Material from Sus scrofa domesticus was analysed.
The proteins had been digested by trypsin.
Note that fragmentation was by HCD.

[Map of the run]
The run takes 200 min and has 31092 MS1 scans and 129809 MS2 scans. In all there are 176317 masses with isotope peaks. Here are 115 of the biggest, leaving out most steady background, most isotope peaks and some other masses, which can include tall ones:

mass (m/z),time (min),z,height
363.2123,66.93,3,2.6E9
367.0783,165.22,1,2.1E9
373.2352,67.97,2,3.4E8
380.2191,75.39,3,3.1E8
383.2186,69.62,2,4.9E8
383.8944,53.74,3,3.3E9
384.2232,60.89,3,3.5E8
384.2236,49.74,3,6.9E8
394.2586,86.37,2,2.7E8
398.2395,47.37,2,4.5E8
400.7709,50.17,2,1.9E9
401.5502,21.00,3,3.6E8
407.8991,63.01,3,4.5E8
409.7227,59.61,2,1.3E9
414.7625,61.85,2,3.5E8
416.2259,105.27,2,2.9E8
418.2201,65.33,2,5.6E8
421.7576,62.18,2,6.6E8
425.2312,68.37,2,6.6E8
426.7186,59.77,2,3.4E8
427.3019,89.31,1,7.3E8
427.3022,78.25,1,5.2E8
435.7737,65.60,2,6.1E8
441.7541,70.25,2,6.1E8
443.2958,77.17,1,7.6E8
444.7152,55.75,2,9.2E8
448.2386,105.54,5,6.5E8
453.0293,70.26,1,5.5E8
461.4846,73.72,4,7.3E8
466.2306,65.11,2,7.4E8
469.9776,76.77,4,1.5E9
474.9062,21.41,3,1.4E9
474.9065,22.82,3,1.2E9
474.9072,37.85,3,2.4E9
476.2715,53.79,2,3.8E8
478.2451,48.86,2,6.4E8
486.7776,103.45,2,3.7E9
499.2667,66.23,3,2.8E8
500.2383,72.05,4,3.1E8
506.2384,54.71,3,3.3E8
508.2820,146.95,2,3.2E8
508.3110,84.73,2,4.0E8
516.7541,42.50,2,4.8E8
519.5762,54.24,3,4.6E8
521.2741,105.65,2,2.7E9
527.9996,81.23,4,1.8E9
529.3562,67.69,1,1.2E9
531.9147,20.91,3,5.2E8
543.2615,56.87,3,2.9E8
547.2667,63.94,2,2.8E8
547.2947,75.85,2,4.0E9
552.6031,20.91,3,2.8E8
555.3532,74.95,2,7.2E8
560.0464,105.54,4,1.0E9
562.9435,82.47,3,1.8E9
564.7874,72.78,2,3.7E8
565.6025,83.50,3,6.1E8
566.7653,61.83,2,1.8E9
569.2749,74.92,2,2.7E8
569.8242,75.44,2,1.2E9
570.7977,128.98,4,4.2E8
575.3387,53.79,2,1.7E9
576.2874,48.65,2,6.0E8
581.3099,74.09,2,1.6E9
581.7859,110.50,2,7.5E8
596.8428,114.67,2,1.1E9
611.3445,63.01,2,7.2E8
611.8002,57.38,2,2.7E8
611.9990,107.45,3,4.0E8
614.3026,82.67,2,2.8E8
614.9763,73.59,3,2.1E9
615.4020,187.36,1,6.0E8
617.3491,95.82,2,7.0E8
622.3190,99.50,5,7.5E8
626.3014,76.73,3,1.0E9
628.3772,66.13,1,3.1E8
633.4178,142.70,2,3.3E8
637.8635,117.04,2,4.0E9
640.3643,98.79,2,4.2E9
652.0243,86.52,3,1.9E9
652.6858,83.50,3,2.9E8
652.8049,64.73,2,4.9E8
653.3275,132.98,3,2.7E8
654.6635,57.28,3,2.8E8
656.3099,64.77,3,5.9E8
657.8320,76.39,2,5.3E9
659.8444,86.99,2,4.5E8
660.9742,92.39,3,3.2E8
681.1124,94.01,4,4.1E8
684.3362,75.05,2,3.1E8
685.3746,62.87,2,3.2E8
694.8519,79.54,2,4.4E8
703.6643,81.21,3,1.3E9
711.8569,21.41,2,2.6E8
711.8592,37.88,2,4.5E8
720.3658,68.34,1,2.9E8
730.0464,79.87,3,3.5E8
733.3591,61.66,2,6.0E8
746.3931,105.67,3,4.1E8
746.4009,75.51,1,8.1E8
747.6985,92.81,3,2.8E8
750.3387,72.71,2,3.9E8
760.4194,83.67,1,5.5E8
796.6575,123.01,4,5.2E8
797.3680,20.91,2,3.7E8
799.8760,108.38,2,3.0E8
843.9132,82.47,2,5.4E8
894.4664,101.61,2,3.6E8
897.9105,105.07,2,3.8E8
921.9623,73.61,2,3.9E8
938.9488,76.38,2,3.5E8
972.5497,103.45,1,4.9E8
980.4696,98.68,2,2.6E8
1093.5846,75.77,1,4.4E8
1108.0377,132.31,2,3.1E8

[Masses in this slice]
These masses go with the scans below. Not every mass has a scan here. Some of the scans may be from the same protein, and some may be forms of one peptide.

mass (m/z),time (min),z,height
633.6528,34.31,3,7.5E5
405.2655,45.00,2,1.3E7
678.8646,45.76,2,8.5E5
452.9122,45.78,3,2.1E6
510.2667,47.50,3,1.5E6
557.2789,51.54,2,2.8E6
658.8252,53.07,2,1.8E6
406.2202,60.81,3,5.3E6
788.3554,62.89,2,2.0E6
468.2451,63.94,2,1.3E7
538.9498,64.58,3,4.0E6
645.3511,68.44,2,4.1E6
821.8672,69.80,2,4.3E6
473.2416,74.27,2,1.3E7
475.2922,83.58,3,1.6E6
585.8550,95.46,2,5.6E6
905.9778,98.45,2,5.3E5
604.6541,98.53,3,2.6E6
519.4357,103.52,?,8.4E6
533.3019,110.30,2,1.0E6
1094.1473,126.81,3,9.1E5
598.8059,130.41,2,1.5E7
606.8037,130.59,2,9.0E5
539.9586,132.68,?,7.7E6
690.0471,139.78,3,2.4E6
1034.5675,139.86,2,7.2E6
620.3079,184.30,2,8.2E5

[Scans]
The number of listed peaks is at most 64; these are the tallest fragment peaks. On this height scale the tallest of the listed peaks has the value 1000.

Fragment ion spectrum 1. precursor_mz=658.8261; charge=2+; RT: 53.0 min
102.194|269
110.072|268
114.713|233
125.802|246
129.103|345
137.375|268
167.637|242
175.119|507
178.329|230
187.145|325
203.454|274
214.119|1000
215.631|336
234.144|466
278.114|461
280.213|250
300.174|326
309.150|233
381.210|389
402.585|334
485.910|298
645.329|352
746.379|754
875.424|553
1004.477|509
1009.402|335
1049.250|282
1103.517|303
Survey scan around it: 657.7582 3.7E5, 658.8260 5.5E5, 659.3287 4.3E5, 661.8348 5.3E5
Assignment: VNVEETGGEAVGR
Match probability: 0.99
Runners-up: none
From: Hemoglobin subunit theta (P04246) (or a close relative)
Explained peaks: y1 175.119, y7 645.329, y8 746.379, y9 875.424, y10 1004.477, b2 214.119

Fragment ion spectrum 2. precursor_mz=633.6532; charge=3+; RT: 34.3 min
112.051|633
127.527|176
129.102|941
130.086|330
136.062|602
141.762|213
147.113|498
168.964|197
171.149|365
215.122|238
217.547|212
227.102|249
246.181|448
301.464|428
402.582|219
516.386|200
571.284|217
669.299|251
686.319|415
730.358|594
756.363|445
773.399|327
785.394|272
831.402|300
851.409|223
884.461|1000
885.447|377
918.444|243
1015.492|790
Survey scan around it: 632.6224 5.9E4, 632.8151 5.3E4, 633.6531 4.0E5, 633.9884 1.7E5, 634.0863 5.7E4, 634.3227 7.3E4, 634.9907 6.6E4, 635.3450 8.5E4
Assignment: VVDRDGNKPSTPEEEVK
Match probability: 0.90
Runners-up: none
From: Collagen alpha-1(XIV) chain (A0A480LFD9)
Explained peaks: y1 147.113, y2 246.181, y6 730.358, y7 831.402, y8 918.444, y9 1015.492, b7 756.363, b8 884.461, y1-H2O 129.102, y1-NH3 130.086, a2 171.149, internal PE 227.102

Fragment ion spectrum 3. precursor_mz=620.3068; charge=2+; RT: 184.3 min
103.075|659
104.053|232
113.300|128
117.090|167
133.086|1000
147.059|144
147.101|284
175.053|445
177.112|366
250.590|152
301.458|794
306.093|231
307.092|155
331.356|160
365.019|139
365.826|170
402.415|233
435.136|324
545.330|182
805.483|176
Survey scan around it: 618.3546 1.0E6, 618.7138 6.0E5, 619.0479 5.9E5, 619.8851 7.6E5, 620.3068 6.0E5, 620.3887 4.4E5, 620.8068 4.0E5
Assignment: (carb)-MMELFGLVEK
Match probability: 0.40
Runners-up: none
From: Collagen alpha-1(XIV) chain (A0A480LFD9), if the peptide is right
Explained peaks: y5 545.330, y7 805.483, b1 175.053, b2 306.093, b3 435.136, a1 147.059, imm M 104.053

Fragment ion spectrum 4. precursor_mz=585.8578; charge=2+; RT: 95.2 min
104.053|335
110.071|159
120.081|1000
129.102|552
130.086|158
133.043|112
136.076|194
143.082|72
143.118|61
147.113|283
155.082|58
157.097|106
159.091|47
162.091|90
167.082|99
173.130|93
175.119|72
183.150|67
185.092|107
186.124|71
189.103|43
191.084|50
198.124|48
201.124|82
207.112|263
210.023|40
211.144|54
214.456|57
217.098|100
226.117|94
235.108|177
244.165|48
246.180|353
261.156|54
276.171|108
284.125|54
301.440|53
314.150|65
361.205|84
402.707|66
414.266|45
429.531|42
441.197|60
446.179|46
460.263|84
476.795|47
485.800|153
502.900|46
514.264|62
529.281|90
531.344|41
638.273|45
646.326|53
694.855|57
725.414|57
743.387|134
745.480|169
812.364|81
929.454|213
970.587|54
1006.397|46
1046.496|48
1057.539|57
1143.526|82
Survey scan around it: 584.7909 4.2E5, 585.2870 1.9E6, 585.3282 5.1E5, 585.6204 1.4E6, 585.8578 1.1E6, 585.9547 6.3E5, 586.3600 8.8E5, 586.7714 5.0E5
Assignment: LSPQTLTAIVK
Match probability: 0.99
Runners-up: none
From: Grancalcin (A0A8D0UXF9)
Explained peaks: y1 147.113, y2 246.180, y5 531.344, y7 745.480, y9 970.587, y9^2+ 485.800, b2 201.124, y1-H2O 129.102, y1-NH3 130.086, y9-H2O^2+ 476.795, a2 173.130

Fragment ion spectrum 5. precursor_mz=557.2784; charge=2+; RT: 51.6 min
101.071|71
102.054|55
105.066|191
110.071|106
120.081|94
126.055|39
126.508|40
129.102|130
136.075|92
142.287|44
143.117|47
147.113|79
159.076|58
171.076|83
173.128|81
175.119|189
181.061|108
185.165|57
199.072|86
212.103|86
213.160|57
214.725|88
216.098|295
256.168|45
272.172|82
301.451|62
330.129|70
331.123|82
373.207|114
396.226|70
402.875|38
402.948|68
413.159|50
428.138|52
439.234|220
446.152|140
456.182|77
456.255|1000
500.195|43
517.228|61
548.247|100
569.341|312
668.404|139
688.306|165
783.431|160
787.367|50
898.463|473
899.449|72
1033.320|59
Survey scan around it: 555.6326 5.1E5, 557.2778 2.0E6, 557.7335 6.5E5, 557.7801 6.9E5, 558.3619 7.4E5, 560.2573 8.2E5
Assignment: SQDDVIPPSR
Match probability: 0.99
Runners-up: none
From: Collagen alpha-1(XIV) chain (A0A480LFD9)
Explained peaks: y1 175.119, y4 456.255, y5 569.341, y6 668.404, y7 783.431, y8 898.463, b2 216.098, b3 331.123, b4 446.152, y4-NH3 439.234, b2-NH3 199.072, b4-H2O 428.138, internal VI-CO 185.165, internal VI 213.160, internal DDV 330.129, imm Q 101.071

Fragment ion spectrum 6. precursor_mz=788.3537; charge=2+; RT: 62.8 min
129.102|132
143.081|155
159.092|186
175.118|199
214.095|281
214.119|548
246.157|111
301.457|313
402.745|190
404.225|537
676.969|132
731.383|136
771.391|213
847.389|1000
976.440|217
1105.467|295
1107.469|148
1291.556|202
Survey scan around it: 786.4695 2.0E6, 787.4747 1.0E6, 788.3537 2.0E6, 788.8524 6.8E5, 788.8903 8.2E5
Assignment: AAAAWEEPSSGN(deam)GTAR
Match probability: 0.98
Runners-up: none
From: RCC1-like domain-containing protein (A0A8D1LU42)
Explained peaks: y1 175.118, y2 246.157, y4 404.225, y9 847.389, y10 976.440, y11 1105.467, y12 1291.556, b2 143.081, b3 214.119, imm W 159.092

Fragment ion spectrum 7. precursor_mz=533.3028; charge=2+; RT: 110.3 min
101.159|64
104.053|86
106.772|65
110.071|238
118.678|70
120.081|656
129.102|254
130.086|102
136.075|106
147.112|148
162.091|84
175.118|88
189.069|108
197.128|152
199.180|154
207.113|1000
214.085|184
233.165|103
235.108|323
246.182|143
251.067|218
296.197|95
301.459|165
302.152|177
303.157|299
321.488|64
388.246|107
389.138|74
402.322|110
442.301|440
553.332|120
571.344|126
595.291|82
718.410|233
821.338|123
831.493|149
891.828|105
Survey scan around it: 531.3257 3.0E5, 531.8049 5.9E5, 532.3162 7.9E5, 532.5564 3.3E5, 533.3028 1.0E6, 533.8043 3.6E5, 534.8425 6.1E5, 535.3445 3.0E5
Assignment: SFLFEPVVK
Match probability: 0.99
Runners-up: none
From: SMEK homolog 1 (PPP4R3A, A0A4X1SQV3)
Explained peaks: y1 147.112, y2 246.182, y4 442.301, y5 571.344, y6 718.410, y7 831.493, b2 235.108, y1-H2O 129.102, y1-NH3 130.086, y5-H2O 553.332, a2 207.113, internal PV 197.128, internal PVV 296.197, imm F 120.081

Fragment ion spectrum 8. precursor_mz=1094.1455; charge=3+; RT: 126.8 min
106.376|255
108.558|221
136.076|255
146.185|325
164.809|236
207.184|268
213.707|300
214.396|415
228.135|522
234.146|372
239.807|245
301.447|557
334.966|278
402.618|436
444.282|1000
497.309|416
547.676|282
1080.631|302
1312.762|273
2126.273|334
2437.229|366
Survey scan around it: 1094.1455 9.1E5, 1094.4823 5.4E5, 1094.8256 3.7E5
Assignment: GGLVGLVDYPDDDEDDDEDEDKEDALPLSK via the M+2 peak
Match probability: 0.60
Runners-up: none
From: SMEK homolog 1 (PPP4R3A, A0A4X1SQV3), if the peptide is right
Explained peaks: y2 234.146, y4 444.282, b3 228.135, b6 497.309, imm Y 136.076

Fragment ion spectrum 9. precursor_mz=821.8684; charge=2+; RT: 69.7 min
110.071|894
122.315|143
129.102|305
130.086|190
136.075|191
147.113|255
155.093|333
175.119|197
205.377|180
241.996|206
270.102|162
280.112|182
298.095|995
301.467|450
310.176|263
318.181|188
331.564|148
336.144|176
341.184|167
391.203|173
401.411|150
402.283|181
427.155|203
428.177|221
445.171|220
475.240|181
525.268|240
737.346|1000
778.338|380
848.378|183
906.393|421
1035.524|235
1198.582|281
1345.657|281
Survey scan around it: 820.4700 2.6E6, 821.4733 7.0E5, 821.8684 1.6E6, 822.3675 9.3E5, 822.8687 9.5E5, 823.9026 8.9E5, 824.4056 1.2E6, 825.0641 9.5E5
Assignment: HC(cam)FYGLQPDSQYK
Match probability: 0.99
Runners-up: none
From: Collagen alpha-1(XIV) chain (A0A480LFD9)
Explained peaks: y1 147.113, y2 310.176, y4 525.268, y6 737.346, y9 1035.524, y10 1198.582, y11 1345.657, b2 298.095, b3 445.171, b6 778.338, b7 906.393, y1-H2O 129.102, y1-NH3 130.086, y7-NH3 848.378, b3-H2O 427.155, a2 270.102, internal QPDS 428.177, imm H 110.071, imm Y 136.075

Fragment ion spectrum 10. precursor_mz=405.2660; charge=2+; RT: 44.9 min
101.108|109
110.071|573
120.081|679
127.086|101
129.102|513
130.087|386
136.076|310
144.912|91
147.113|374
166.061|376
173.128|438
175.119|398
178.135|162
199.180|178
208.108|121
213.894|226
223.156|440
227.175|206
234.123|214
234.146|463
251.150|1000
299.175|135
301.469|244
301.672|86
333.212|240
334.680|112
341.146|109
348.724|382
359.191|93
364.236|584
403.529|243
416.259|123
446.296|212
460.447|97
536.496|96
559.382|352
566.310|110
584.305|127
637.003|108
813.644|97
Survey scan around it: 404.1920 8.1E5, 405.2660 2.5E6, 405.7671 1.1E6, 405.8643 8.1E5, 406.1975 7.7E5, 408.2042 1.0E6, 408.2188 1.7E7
Assignment: LHIIVSK
Match probability: 0.99
Runners-up: none
From: Collagen alpha-1(XIV) chain (A0A480LFD9)
Explained peaks: y1 147.113, y2 234.146, y3 333.212, y4 446.296, y5 559.382, y6^2+ 348.724, b2 251.150, b3 364.236, y1-H2O 129.102, y1-NH3 130.087, a2 223.156, internal II-CO 199.180, internal II 227.175, imm K 101.108, imm H 110.071

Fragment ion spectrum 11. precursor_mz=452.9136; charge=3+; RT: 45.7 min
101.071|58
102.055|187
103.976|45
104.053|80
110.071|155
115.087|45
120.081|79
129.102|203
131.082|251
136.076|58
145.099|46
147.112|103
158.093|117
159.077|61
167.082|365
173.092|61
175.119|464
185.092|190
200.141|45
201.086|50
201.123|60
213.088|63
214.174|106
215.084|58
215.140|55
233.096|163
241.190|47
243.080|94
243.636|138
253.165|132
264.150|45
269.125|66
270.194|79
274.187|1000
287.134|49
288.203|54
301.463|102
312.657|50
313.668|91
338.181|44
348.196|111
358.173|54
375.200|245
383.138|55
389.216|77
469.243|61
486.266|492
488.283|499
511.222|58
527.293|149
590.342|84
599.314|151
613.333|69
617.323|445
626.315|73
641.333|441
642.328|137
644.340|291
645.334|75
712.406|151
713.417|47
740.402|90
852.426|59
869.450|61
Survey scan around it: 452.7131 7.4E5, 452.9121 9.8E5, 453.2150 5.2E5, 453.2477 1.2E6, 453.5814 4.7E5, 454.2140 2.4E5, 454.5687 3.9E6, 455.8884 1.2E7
Assignment: LRQENVELAER
Match probability: 0.99
Runners-up: none
From: Taxilin alpha (TXLNA, A0A0B8RT16)
Explained peaks: y1 175.119, y3 375.200, y4 488.283, y5 617.323, b2 270.194, b4 527.293, b4^2+ 264.150, b5 641.333, b6 740.402, b7 869.450, y1-NH3 158.093, y2-NH3 287.134, y3-NH3 358.173, y5-H2O 599.314, b2-NH3 253.165, b5-NH3^2+ 312.657, b7-NH3 852.426, a6 712.406, imm Q 101.071, imm E 102.055

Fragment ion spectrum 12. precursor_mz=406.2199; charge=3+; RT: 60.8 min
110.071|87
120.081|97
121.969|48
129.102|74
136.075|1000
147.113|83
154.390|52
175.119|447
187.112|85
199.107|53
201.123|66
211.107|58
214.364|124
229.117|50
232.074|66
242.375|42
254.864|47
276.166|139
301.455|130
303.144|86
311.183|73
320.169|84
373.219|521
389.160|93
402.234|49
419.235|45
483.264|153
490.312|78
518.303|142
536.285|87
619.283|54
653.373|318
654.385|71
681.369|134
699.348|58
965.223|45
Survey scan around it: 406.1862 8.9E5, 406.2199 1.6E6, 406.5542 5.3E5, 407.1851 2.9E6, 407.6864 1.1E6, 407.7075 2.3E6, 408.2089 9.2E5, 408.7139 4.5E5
Assignment: YRVVYYPTR
Match probability: 0.99
Runners-up: none
From: Collagen alpha-1(XIV) chain (A0A480LFD9)
Explained peaks: y1 175.119, y2 276.166, y3 373.219, y3^2+ 187.112, y4 536.285, y5 699.348, b2 320.169, b3 419.235, b4 518.303, b5 681.369, b2-NH3 303.144, a4 490.312, a5 653.373, internal PT 199.107, imm Y 136.075

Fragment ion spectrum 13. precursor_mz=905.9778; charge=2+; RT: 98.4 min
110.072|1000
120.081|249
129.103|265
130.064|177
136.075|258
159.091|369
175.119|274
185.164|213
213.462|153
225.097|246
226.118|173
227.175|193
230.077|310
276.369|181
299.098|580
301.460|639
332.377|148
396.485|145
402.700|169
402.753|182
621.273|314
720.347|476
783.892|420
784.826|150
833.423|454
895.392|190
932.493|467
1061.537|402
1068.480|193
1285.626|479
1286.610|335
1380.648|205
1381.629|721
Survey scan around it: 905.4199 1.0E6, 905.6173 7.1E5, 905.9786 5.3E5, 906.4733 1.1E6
Assignment: LLEGLSHEVIVSAAC(cam)GR
Match probability: 0.99
Runners-up: none
From: RCC1-like domain-containing protein (A0A8D1LU42)
Explained peaks: y1 175.119, y6 621.273, y7 720.347, y8 833.423, y9 932.493, y10 1061.537, y12 1285.626, b2 227.175, y15-H2O^2+ 783.892, internal SH 225.097, imm H 110.072

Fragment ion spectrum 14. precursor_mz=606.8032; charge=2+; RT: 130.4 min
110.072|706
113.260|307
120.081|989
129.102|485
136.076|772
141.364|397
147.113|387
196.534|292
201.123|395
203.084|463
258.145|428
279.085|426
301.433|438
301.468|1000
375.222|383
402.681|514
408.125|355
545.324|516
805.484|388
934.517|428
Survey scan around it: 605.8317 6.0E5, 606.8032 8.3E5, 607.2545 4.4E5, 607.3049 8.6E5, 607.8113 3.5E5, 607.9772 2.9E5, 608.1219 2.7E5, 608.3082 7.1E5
Assignment: M(ox)MELFGLVEK
Match probability: 0.75
Runners-up: MM(ox)ELFGLVEK (0.25)
The site of the modification is ambiguous.
From: Collagen alpha-1(XIV) chain (A0A480LFD9)
Explained peaks, taking the likeliest candidate: y1 147.113, y3 375.222, y5 545.324, y7 805.484, y8 934.517, b2 279.085, b3 408.125, y1-H2O 129.102, y2-H2O 258.145, imm F 120.081

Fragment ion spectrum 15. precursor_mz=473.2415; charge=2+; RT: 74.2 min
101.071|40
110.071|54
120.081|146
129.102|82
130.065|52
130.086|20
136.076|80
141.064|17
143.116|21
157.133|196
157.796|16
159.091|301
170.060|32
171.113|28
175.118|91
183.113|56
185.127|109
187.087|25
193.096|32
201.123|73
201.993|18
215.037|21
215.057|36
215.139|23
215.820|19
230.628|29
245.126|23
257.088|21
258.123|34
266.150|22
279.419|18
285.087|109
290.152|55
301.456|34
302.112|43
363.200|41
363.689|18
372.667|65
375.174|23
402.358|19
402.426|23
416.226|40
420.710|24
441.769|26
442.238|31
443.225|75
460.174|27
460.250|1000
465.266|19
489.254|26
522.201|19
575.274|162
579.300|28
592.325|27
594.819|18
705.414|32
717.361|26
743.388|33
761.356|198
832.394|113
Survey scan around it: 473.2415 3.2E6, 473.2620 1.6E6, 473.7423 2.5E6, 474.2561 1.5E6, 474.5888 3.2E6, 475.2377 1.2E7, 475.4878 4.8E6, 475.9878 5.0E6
Assignment: LAWDPTSR
Match probability: 0.99
Runners-up: none
From: Collagen alpha-1(XIV) chain (A0A480LFD9)
Explained peaks: y1 175.118, y3 363.200, y4 460.250, y4^2+ 230.628, y5 575.274, y6 761.356, y7 832.394, b2 185.127, y2-NH3 245.126, y4-H2O 442.238, y4-NH3 443.225, y6-NH3^2+ 372.667, a2 157.133, internal AW 258.123, internal WD 302.112, imm W 159.091

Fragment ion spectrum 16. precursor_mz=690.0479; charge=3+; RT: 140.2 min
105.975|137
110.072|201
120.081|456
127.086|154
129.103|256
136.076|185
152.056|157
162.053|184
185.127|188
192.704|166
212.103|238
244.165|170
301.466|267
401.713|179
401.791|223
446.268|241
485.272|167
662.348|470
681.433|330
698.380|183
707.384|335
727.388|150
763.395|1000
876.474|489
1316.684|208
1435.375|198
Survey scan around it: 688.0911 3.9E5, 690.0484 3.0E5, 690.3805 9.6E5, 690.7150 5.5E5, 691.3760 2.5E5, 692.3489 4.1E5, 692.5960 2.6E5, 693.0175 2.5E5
Assignment: ASALAAIGPPTELLTSEVTAR
Match probability: 0.90
Runners-up: none
From: Collagen alpha-1(XIV) chain (A0A480LFD9)
Explained peaks: y4 446.268, y6 662.348, y7 763.395, y8 876.474, y12 1316.684, y13^2+ 707.384, b6 485.272, y13-H2O^2+ 698.380, y14-NH3^2+ 727.388, b3-H2O 212.103, internal AL 185.127

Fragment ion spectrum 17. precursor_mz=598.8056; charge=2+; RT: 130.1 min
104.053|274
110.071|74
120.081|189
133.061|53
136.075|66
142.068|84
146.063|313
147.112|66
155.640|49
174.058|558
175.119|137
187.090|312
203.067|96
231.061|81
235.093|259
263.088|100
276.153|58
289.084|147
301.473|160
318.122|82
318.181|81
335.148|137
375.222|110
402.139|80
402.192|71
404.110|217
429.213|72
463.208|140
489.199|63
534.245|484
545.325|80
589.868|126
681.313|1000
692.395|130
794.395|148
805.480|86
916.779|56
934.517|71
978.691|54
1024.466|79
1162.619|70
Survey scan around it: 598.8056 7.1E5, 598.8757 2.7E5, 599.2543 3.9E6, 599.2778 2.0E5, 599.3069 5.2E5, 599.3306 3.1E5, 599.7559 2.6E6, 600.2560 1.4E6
Assignment: MMELFGLVEK
Match probability: 0.99
Runners-up: none
From: Collagen alpha-1(XIV) chain (A0A480LFD9)
Explained peaks: y1 147.112, y2 276.153, y3 375.222, y5 545.325, y6 692.395, y7 805.480, y8 934.517, b2 263.088, a2 235.093, internal LFG 318.181, imm M 104.053, imm F 120.081

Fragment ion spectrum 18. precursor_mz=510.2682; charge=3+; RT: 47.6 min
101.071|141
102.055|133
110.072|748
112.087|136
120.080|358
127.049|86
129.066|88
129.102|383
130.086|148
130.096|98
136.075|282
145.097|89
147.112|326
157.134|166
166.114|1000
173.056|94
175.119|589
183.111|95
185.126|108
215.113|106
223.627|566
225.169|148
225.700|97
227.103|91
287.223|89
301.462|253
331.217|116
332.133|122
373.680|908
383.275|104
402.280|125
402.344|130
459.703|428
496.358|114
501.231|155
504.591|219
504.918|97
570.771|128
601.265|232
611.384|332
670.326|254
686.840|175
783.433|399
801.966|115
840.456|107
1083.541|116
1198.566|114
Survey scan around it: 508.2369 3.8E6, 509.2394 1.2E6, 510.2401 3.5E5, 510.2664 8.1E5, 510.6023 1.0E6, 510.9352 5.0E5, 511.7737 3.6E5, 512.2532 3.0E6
Assignment: RLLIDGDGAGDDRR
Match probability: 0.90
Runners-up: none
From: THO complex subunit 7 (THOC7, A0A8D1M7M3)
Explained peaks: y1 175.119, y2 331.217, y2^2+ 166.114, y3^2+ 223.627, y7^2+ 373.680, y9^2+ 459.703, y13^2+ 686.840, b3 383.275, b4 496.358, b5 611.384, b7 783.433, b8 840.456, b11 1083.541, b12 1198.566, y3-NH3^2+ 215.113, y5-NH3 601.265, prec-NH3^3+ 504.591, internal GA-CO 101.071, internal GA 129.066, internal DG 173.056, imm R-NH3 112.087

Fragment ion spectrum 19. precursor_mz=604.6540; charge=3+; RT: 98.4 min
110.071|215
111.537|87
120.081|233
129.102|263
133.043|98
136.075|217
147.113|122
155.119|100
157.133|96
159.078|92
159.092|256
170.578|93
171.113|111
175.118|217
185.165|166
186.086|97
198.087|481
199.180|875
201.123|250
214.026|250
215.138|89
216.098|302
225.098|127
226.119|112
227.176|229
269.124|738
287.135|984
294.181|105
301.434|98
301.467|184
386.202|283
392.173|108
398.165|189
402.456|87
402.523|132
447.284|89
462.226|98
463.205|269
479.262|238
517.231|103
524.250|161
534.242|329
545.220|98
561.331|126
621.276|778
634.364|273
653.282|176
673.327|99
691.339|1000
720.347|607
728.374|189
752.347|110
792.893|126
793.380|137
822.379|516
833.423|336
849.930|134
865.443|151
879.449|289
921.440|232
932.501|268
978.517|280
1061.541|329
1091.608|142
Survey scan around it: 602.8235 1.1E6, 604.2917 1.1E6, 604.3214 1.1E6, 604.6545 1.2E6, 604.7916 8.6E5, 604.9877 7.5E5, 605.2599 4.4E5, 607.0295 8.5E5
Assignment: LLEGLSHEVIVSAAC(cam)GR via the M+1 peak
Match probability: 0.99
Runners-up: none
From: RCC1-like domain-containing protein (A0A8D1LU42)
Explained peaks: y1 175.118, y3 392.173, y4 463.205, y5 534.242, y6 621.276, y7 720.347, y8 833.423, y9 932.501, y10 1061.541, y14^2+ 728.374, y15^2+ 792.893, b2 227.176, b8 879.449, b9 978.517, b10 1091.608, y13-NH3^2+ 691.339, a2 199.180, internal SA 159.078, internal GL 171.113, internal LS 201.123, internal SH 225.098, internal HEVI 479.262, imm H 110.071, imm C(cam) 133.043

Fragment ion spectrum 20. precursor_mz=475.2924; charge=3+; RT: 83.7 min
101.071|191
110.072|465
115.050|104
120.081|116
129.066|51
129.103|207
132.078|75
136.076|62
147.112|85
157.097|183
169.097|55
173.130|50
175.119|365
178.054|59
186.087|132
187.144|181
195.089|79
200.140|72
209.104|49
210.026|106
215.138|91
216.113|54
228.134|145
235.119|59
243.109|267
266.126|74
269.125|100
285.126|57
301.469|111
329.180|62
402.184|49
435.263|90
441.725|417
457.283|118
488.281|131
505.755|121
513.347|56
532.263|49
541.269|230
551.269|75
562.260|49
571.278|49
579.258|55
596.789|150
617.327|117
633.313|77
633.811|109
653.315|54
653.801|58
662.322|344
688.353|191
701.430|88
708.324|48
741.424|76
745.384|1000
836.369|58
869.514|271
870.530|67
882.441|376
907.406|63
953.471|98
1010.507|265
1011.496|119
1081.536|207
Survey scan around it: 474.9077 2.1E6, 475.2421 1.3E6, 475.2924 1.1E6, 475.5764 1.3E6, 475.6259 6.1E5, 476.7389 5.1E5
Assignment: ITLNLPASTPLRK
Match probability: 0.90
Runners-up: none
From: Ubiquitin carboxyl-terminal hydrolase 47 (A0A8D1Y4M3)
Explained peaks: y1 147.112, y4 513.347, y6 701.430, y8 869.514, y8^2+ 435.263, b2 215.138, y1-H2O 129.103, y3-NH3^2+ 200.140, a2 187.144
Apparently also in the isolation window: VGGQAGAHGAEALER, charge 3, m/z 474.91; its peaks: b2 157.097, y1 175.119, y4 488.281, b7 541.269, y5 617.327, y7 745.384, y8 882.441, y9 953.471, y11 1081.536

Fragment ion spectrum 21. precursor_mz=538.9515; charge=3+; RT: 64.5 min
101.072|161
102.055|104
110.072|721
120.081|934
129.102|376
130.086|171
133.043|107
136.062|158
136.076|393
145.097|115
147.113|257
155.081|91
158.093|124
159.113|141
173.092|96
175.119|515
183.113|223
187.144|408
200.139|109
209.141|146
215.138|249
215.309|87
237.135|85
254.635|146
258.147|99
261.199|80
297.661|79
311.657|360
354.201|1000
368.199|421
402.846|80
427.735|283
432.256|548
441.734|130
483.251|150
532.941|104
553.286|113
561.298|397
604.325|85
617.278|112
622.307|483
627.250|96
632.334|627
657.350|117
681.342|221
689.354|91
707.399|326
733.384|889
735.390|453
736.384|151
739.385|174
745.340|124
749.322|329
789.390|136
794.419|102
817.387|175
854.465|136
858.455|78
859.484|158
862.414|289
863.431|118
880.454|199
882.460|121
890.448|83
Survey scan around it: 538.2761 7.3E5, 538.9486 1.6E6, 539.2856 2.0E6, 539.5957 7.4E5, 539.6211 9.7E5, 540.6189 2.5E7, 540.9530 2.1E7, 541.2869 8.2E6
Assignment: HVRDNLFTAESGIR
Match probability: 0.99
Runners-up: none
From: Collagen alpha-1(XIV) chain (A0A480LFD9)
Explained peaks: y1 175.119, y4 432.256, y5 561.298, y6 632.334, y7 733.384, y8 880.454, y13^2+ 739.385, b2 237.135, b4^2+ 254.635, b5 622.307, b5^2+ 311.657, b6 735.390, b6^2+ 368.199, b7 882.460, b7^2+ 441.734, y1-NH3 158.093, y8-NH3 863.431, y12-NH3^2+ 681.342, b8-H2O^2+ 483.251, a2 209.141, a6 707.399, a7 854.465, prec-H2O^3+ 532.941, internal TA-CO 145.097, internal TA-H2O 155.081, internal TA 173.092, internal SGI 258.147, imm E 102.055, imm H 110.072, imm F 120.081

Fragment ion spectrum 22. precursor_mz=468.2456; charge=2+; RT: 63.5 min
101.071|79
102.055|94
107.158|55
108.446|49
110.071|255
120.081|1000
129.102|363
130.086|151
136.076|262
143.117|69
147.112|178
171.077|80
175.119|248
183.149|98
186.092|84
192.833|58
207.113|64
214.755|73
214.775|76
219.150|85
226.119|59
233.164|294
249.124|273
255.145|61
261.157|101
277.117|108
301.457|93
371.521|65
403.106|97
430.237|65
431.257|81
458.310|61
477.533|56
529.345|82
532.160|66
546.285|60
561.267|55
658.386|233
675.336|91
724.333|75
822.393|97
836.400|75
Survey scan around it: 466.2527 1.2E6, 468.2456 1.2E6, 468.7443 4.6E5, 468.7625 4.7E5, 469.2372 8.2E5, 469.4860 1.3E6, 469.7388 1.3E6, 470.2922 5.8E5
Assignment: LFEDVANK
Match probability: 0.99
Runners-up: none
From: Ubiquitin carboxyl-terminal hydrolase 47 (A0A8D1Y4M3)
Explained peaks: y1 147.112, y4 431.257, y5 546.285, y7 822.393, b2 261.157, b6 675.336, y1-H2O 129.102, y1-NH3 130.086, a2 233.164, imm E 102.055, imm F 120.081

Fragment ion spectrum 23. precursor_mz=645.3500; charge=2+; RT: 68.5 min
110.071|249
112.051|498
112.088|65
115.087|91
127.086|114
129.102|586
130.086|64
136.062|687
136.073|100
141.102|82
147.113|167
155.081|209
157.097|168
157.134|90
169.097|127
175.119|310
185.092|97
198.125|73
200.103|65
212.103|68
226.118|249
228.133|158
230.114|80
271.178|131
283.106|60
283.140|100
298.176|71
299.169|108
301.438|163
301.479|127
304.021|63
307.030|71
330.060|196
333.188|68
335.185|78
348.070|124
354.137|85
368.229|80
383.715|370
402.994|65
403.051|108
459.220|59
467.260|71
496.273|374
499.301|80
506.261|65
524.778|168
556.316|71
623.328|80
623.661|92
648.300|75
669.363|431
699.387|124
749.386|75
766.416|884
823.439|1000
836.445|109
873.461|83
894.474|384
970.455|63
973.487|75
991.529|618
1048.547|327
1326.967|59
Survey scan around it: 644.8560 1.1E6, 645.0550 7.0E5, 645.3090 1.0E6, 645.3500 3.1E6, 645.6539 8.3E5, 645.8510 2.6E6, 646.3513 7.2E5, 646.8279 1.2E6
Assignment: GALGPAGPP(ox)GGPGLR
Match probability: 0.70
Runners-up: none
From: Collagen alpha-1(XIV) chain (A0A480LFD9), if the peptide is right
Explained peaks: y1 175.119, y5 499.301, y6 556.316, y7 669.363, y7^2+ 335.185, y8 766.416, y8^2+ 383.715, y9 823.439, y10 894.474, y11 991.529, y11^2+ 496.273, y12 1048.547, y12^2+ 524.778, b4 299.169, b6 467.260, y2-NH3 271.178, y8-NH3 749.386, internal GP-CO 127.086, internal PA-CO 141.102, internal GP 155.081, internal PA 169.097, internal GGP 212.103, internal GPA 226.118, internal GPAG 283.140, imm R-NH3 112.088

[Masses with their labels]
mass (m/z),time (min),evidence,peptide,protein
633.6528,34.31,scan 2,VVDRDGNKPSTPEEEVK,Collagen alpha-1(XIV) chain (A0A480LFD9)
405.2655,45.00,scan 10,LHIIVSK,Collagen alpha-1(XIV) chain (A0A480LFD9)
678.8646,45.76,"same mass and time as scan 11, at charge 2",LRQENVELAER,TXLNA
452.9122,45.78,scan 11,LRQENVELAER,TXLNA
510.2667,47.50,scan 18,RLLIDGDGAGDDRR,THOC7
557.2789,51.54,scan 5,SQDDVIPPSR,Collagen alpha-1(XIV) chain (A0A480LFD9)
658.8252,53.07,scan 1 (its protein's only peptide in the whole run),VNVEETGGEAVGR,Hemoglobin subunit theta (P04246) (or a close relative) (rests on one peptide)
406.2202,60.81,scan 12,YRVVYYPTR,Collagen alpha-1(XIV) chain (A0A480LFD9)
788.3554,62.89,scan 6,AAAAWEEPSSGN(deam)GTAR,RCC1-like domain-containing protein (A0A8D1LU42)
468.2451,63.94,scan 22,LFEDVANK,Ubiquitin carboxyl-terminal hydrolase 47 (A0A8D1Y4M3)
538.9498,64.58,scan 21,HVRDNLFTAESGIR,Collagen alpha-1(XIV) chain (A0A480LFD9)
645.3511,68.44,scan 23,GALGPAGPP(ox)GGPGLR (uncertain),"Collagen alpha-1(XIV) chain (A0A480LFD9), if the peptide is right"
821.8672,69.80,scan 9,HC(cam)FYGLQPDSQYK,Collagen alpha-1(XIV) chain (A0A480LFD9)
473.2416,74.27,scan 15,LAWDPTSR,Collagen alpha-1(XIV) chain (A0A480LFD9)
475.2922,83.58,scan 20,ITLNLPASTPLRK,Ubiquitin carboxyl-terminal hydrolase 47 (A0A8D1Y4M3)
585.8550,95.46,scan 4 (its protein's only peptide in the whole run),LSPQTLTAIVK,Grancalcin (A0A8D0UXF9) (rests on one peptide)
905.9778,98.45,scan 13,LLEGLSHEVIVSAAC(cam)GR,RCC1-like domain-containing protein (A0A8D1LU42)
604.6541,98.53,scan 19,LLEGLSHEVIVSAAC(cam)GR via the M+1 peak,RCC1-like domain-containing protein (A0A8D1LU42)
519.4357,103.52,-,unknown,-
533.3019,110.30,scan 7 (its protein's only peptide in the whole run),SFLFEPVVK,PPP4R3A (rests on one peptide)
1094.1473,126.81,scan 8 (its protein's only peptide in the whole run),GGLVGLVDYPDDDEDDDEDEDKEDALPLSK via the M+2 peak (uncertain),"PPP4R3A, if the peptide is right (rests on one peptide)"
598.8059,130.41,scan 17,MMELFGLVEK,Collagen alpha-1(XIV) chain (A0A480LFD9)
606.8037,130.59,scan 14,M(ox)MELFGLVEK (site uncertain),Collagen alpha-1(XIV) chain (A0A480LFD9)
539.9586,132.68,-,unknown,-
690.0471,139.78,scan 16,ASALAAIGPPTELLTSEVTAR,Collagen alpha-1(XIV) chain (A0A480LFD9)
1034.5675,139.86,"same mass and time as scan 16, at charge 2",ASALAAIGPPTELLTSEVTAR,Collagen alpha-1(XIV) chain (A0A480LFD9)
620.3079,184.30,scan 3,(carb)-MMELFGLVEK (only a guess),"Collagen alpha-1(XIV) chain (A0A480LFD9), if the peptide is right"

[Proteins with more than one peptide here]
- Scans 2, 5, 9, 10, 12, 14, 15, 16, 17 and 21: 9 peptides of Collagen alpha-1(XIV) chain (A0A480LFD9). These scans cover residues 151-167, 290-299, 366-386, 402-410, 572-579, 991-1003, 1137-1150, 1251-1260 and 1379-1385 of its 1799 residues. Scans 3 and 23 may belong here too.
- Scans 6, 13 and 19: 2 peptides of RCC1-like domain-containing protein (A0A8D1LU42). These scans cover residues 6-21 and 193-209 of its 554 residues.
- Scans 20 and 22: 2 peptides of Ubiquitin carboxyl-terminal hydrolase 47 (A0A8D1Y4M3). These scans cover residues 64-84 of its 1379 residues.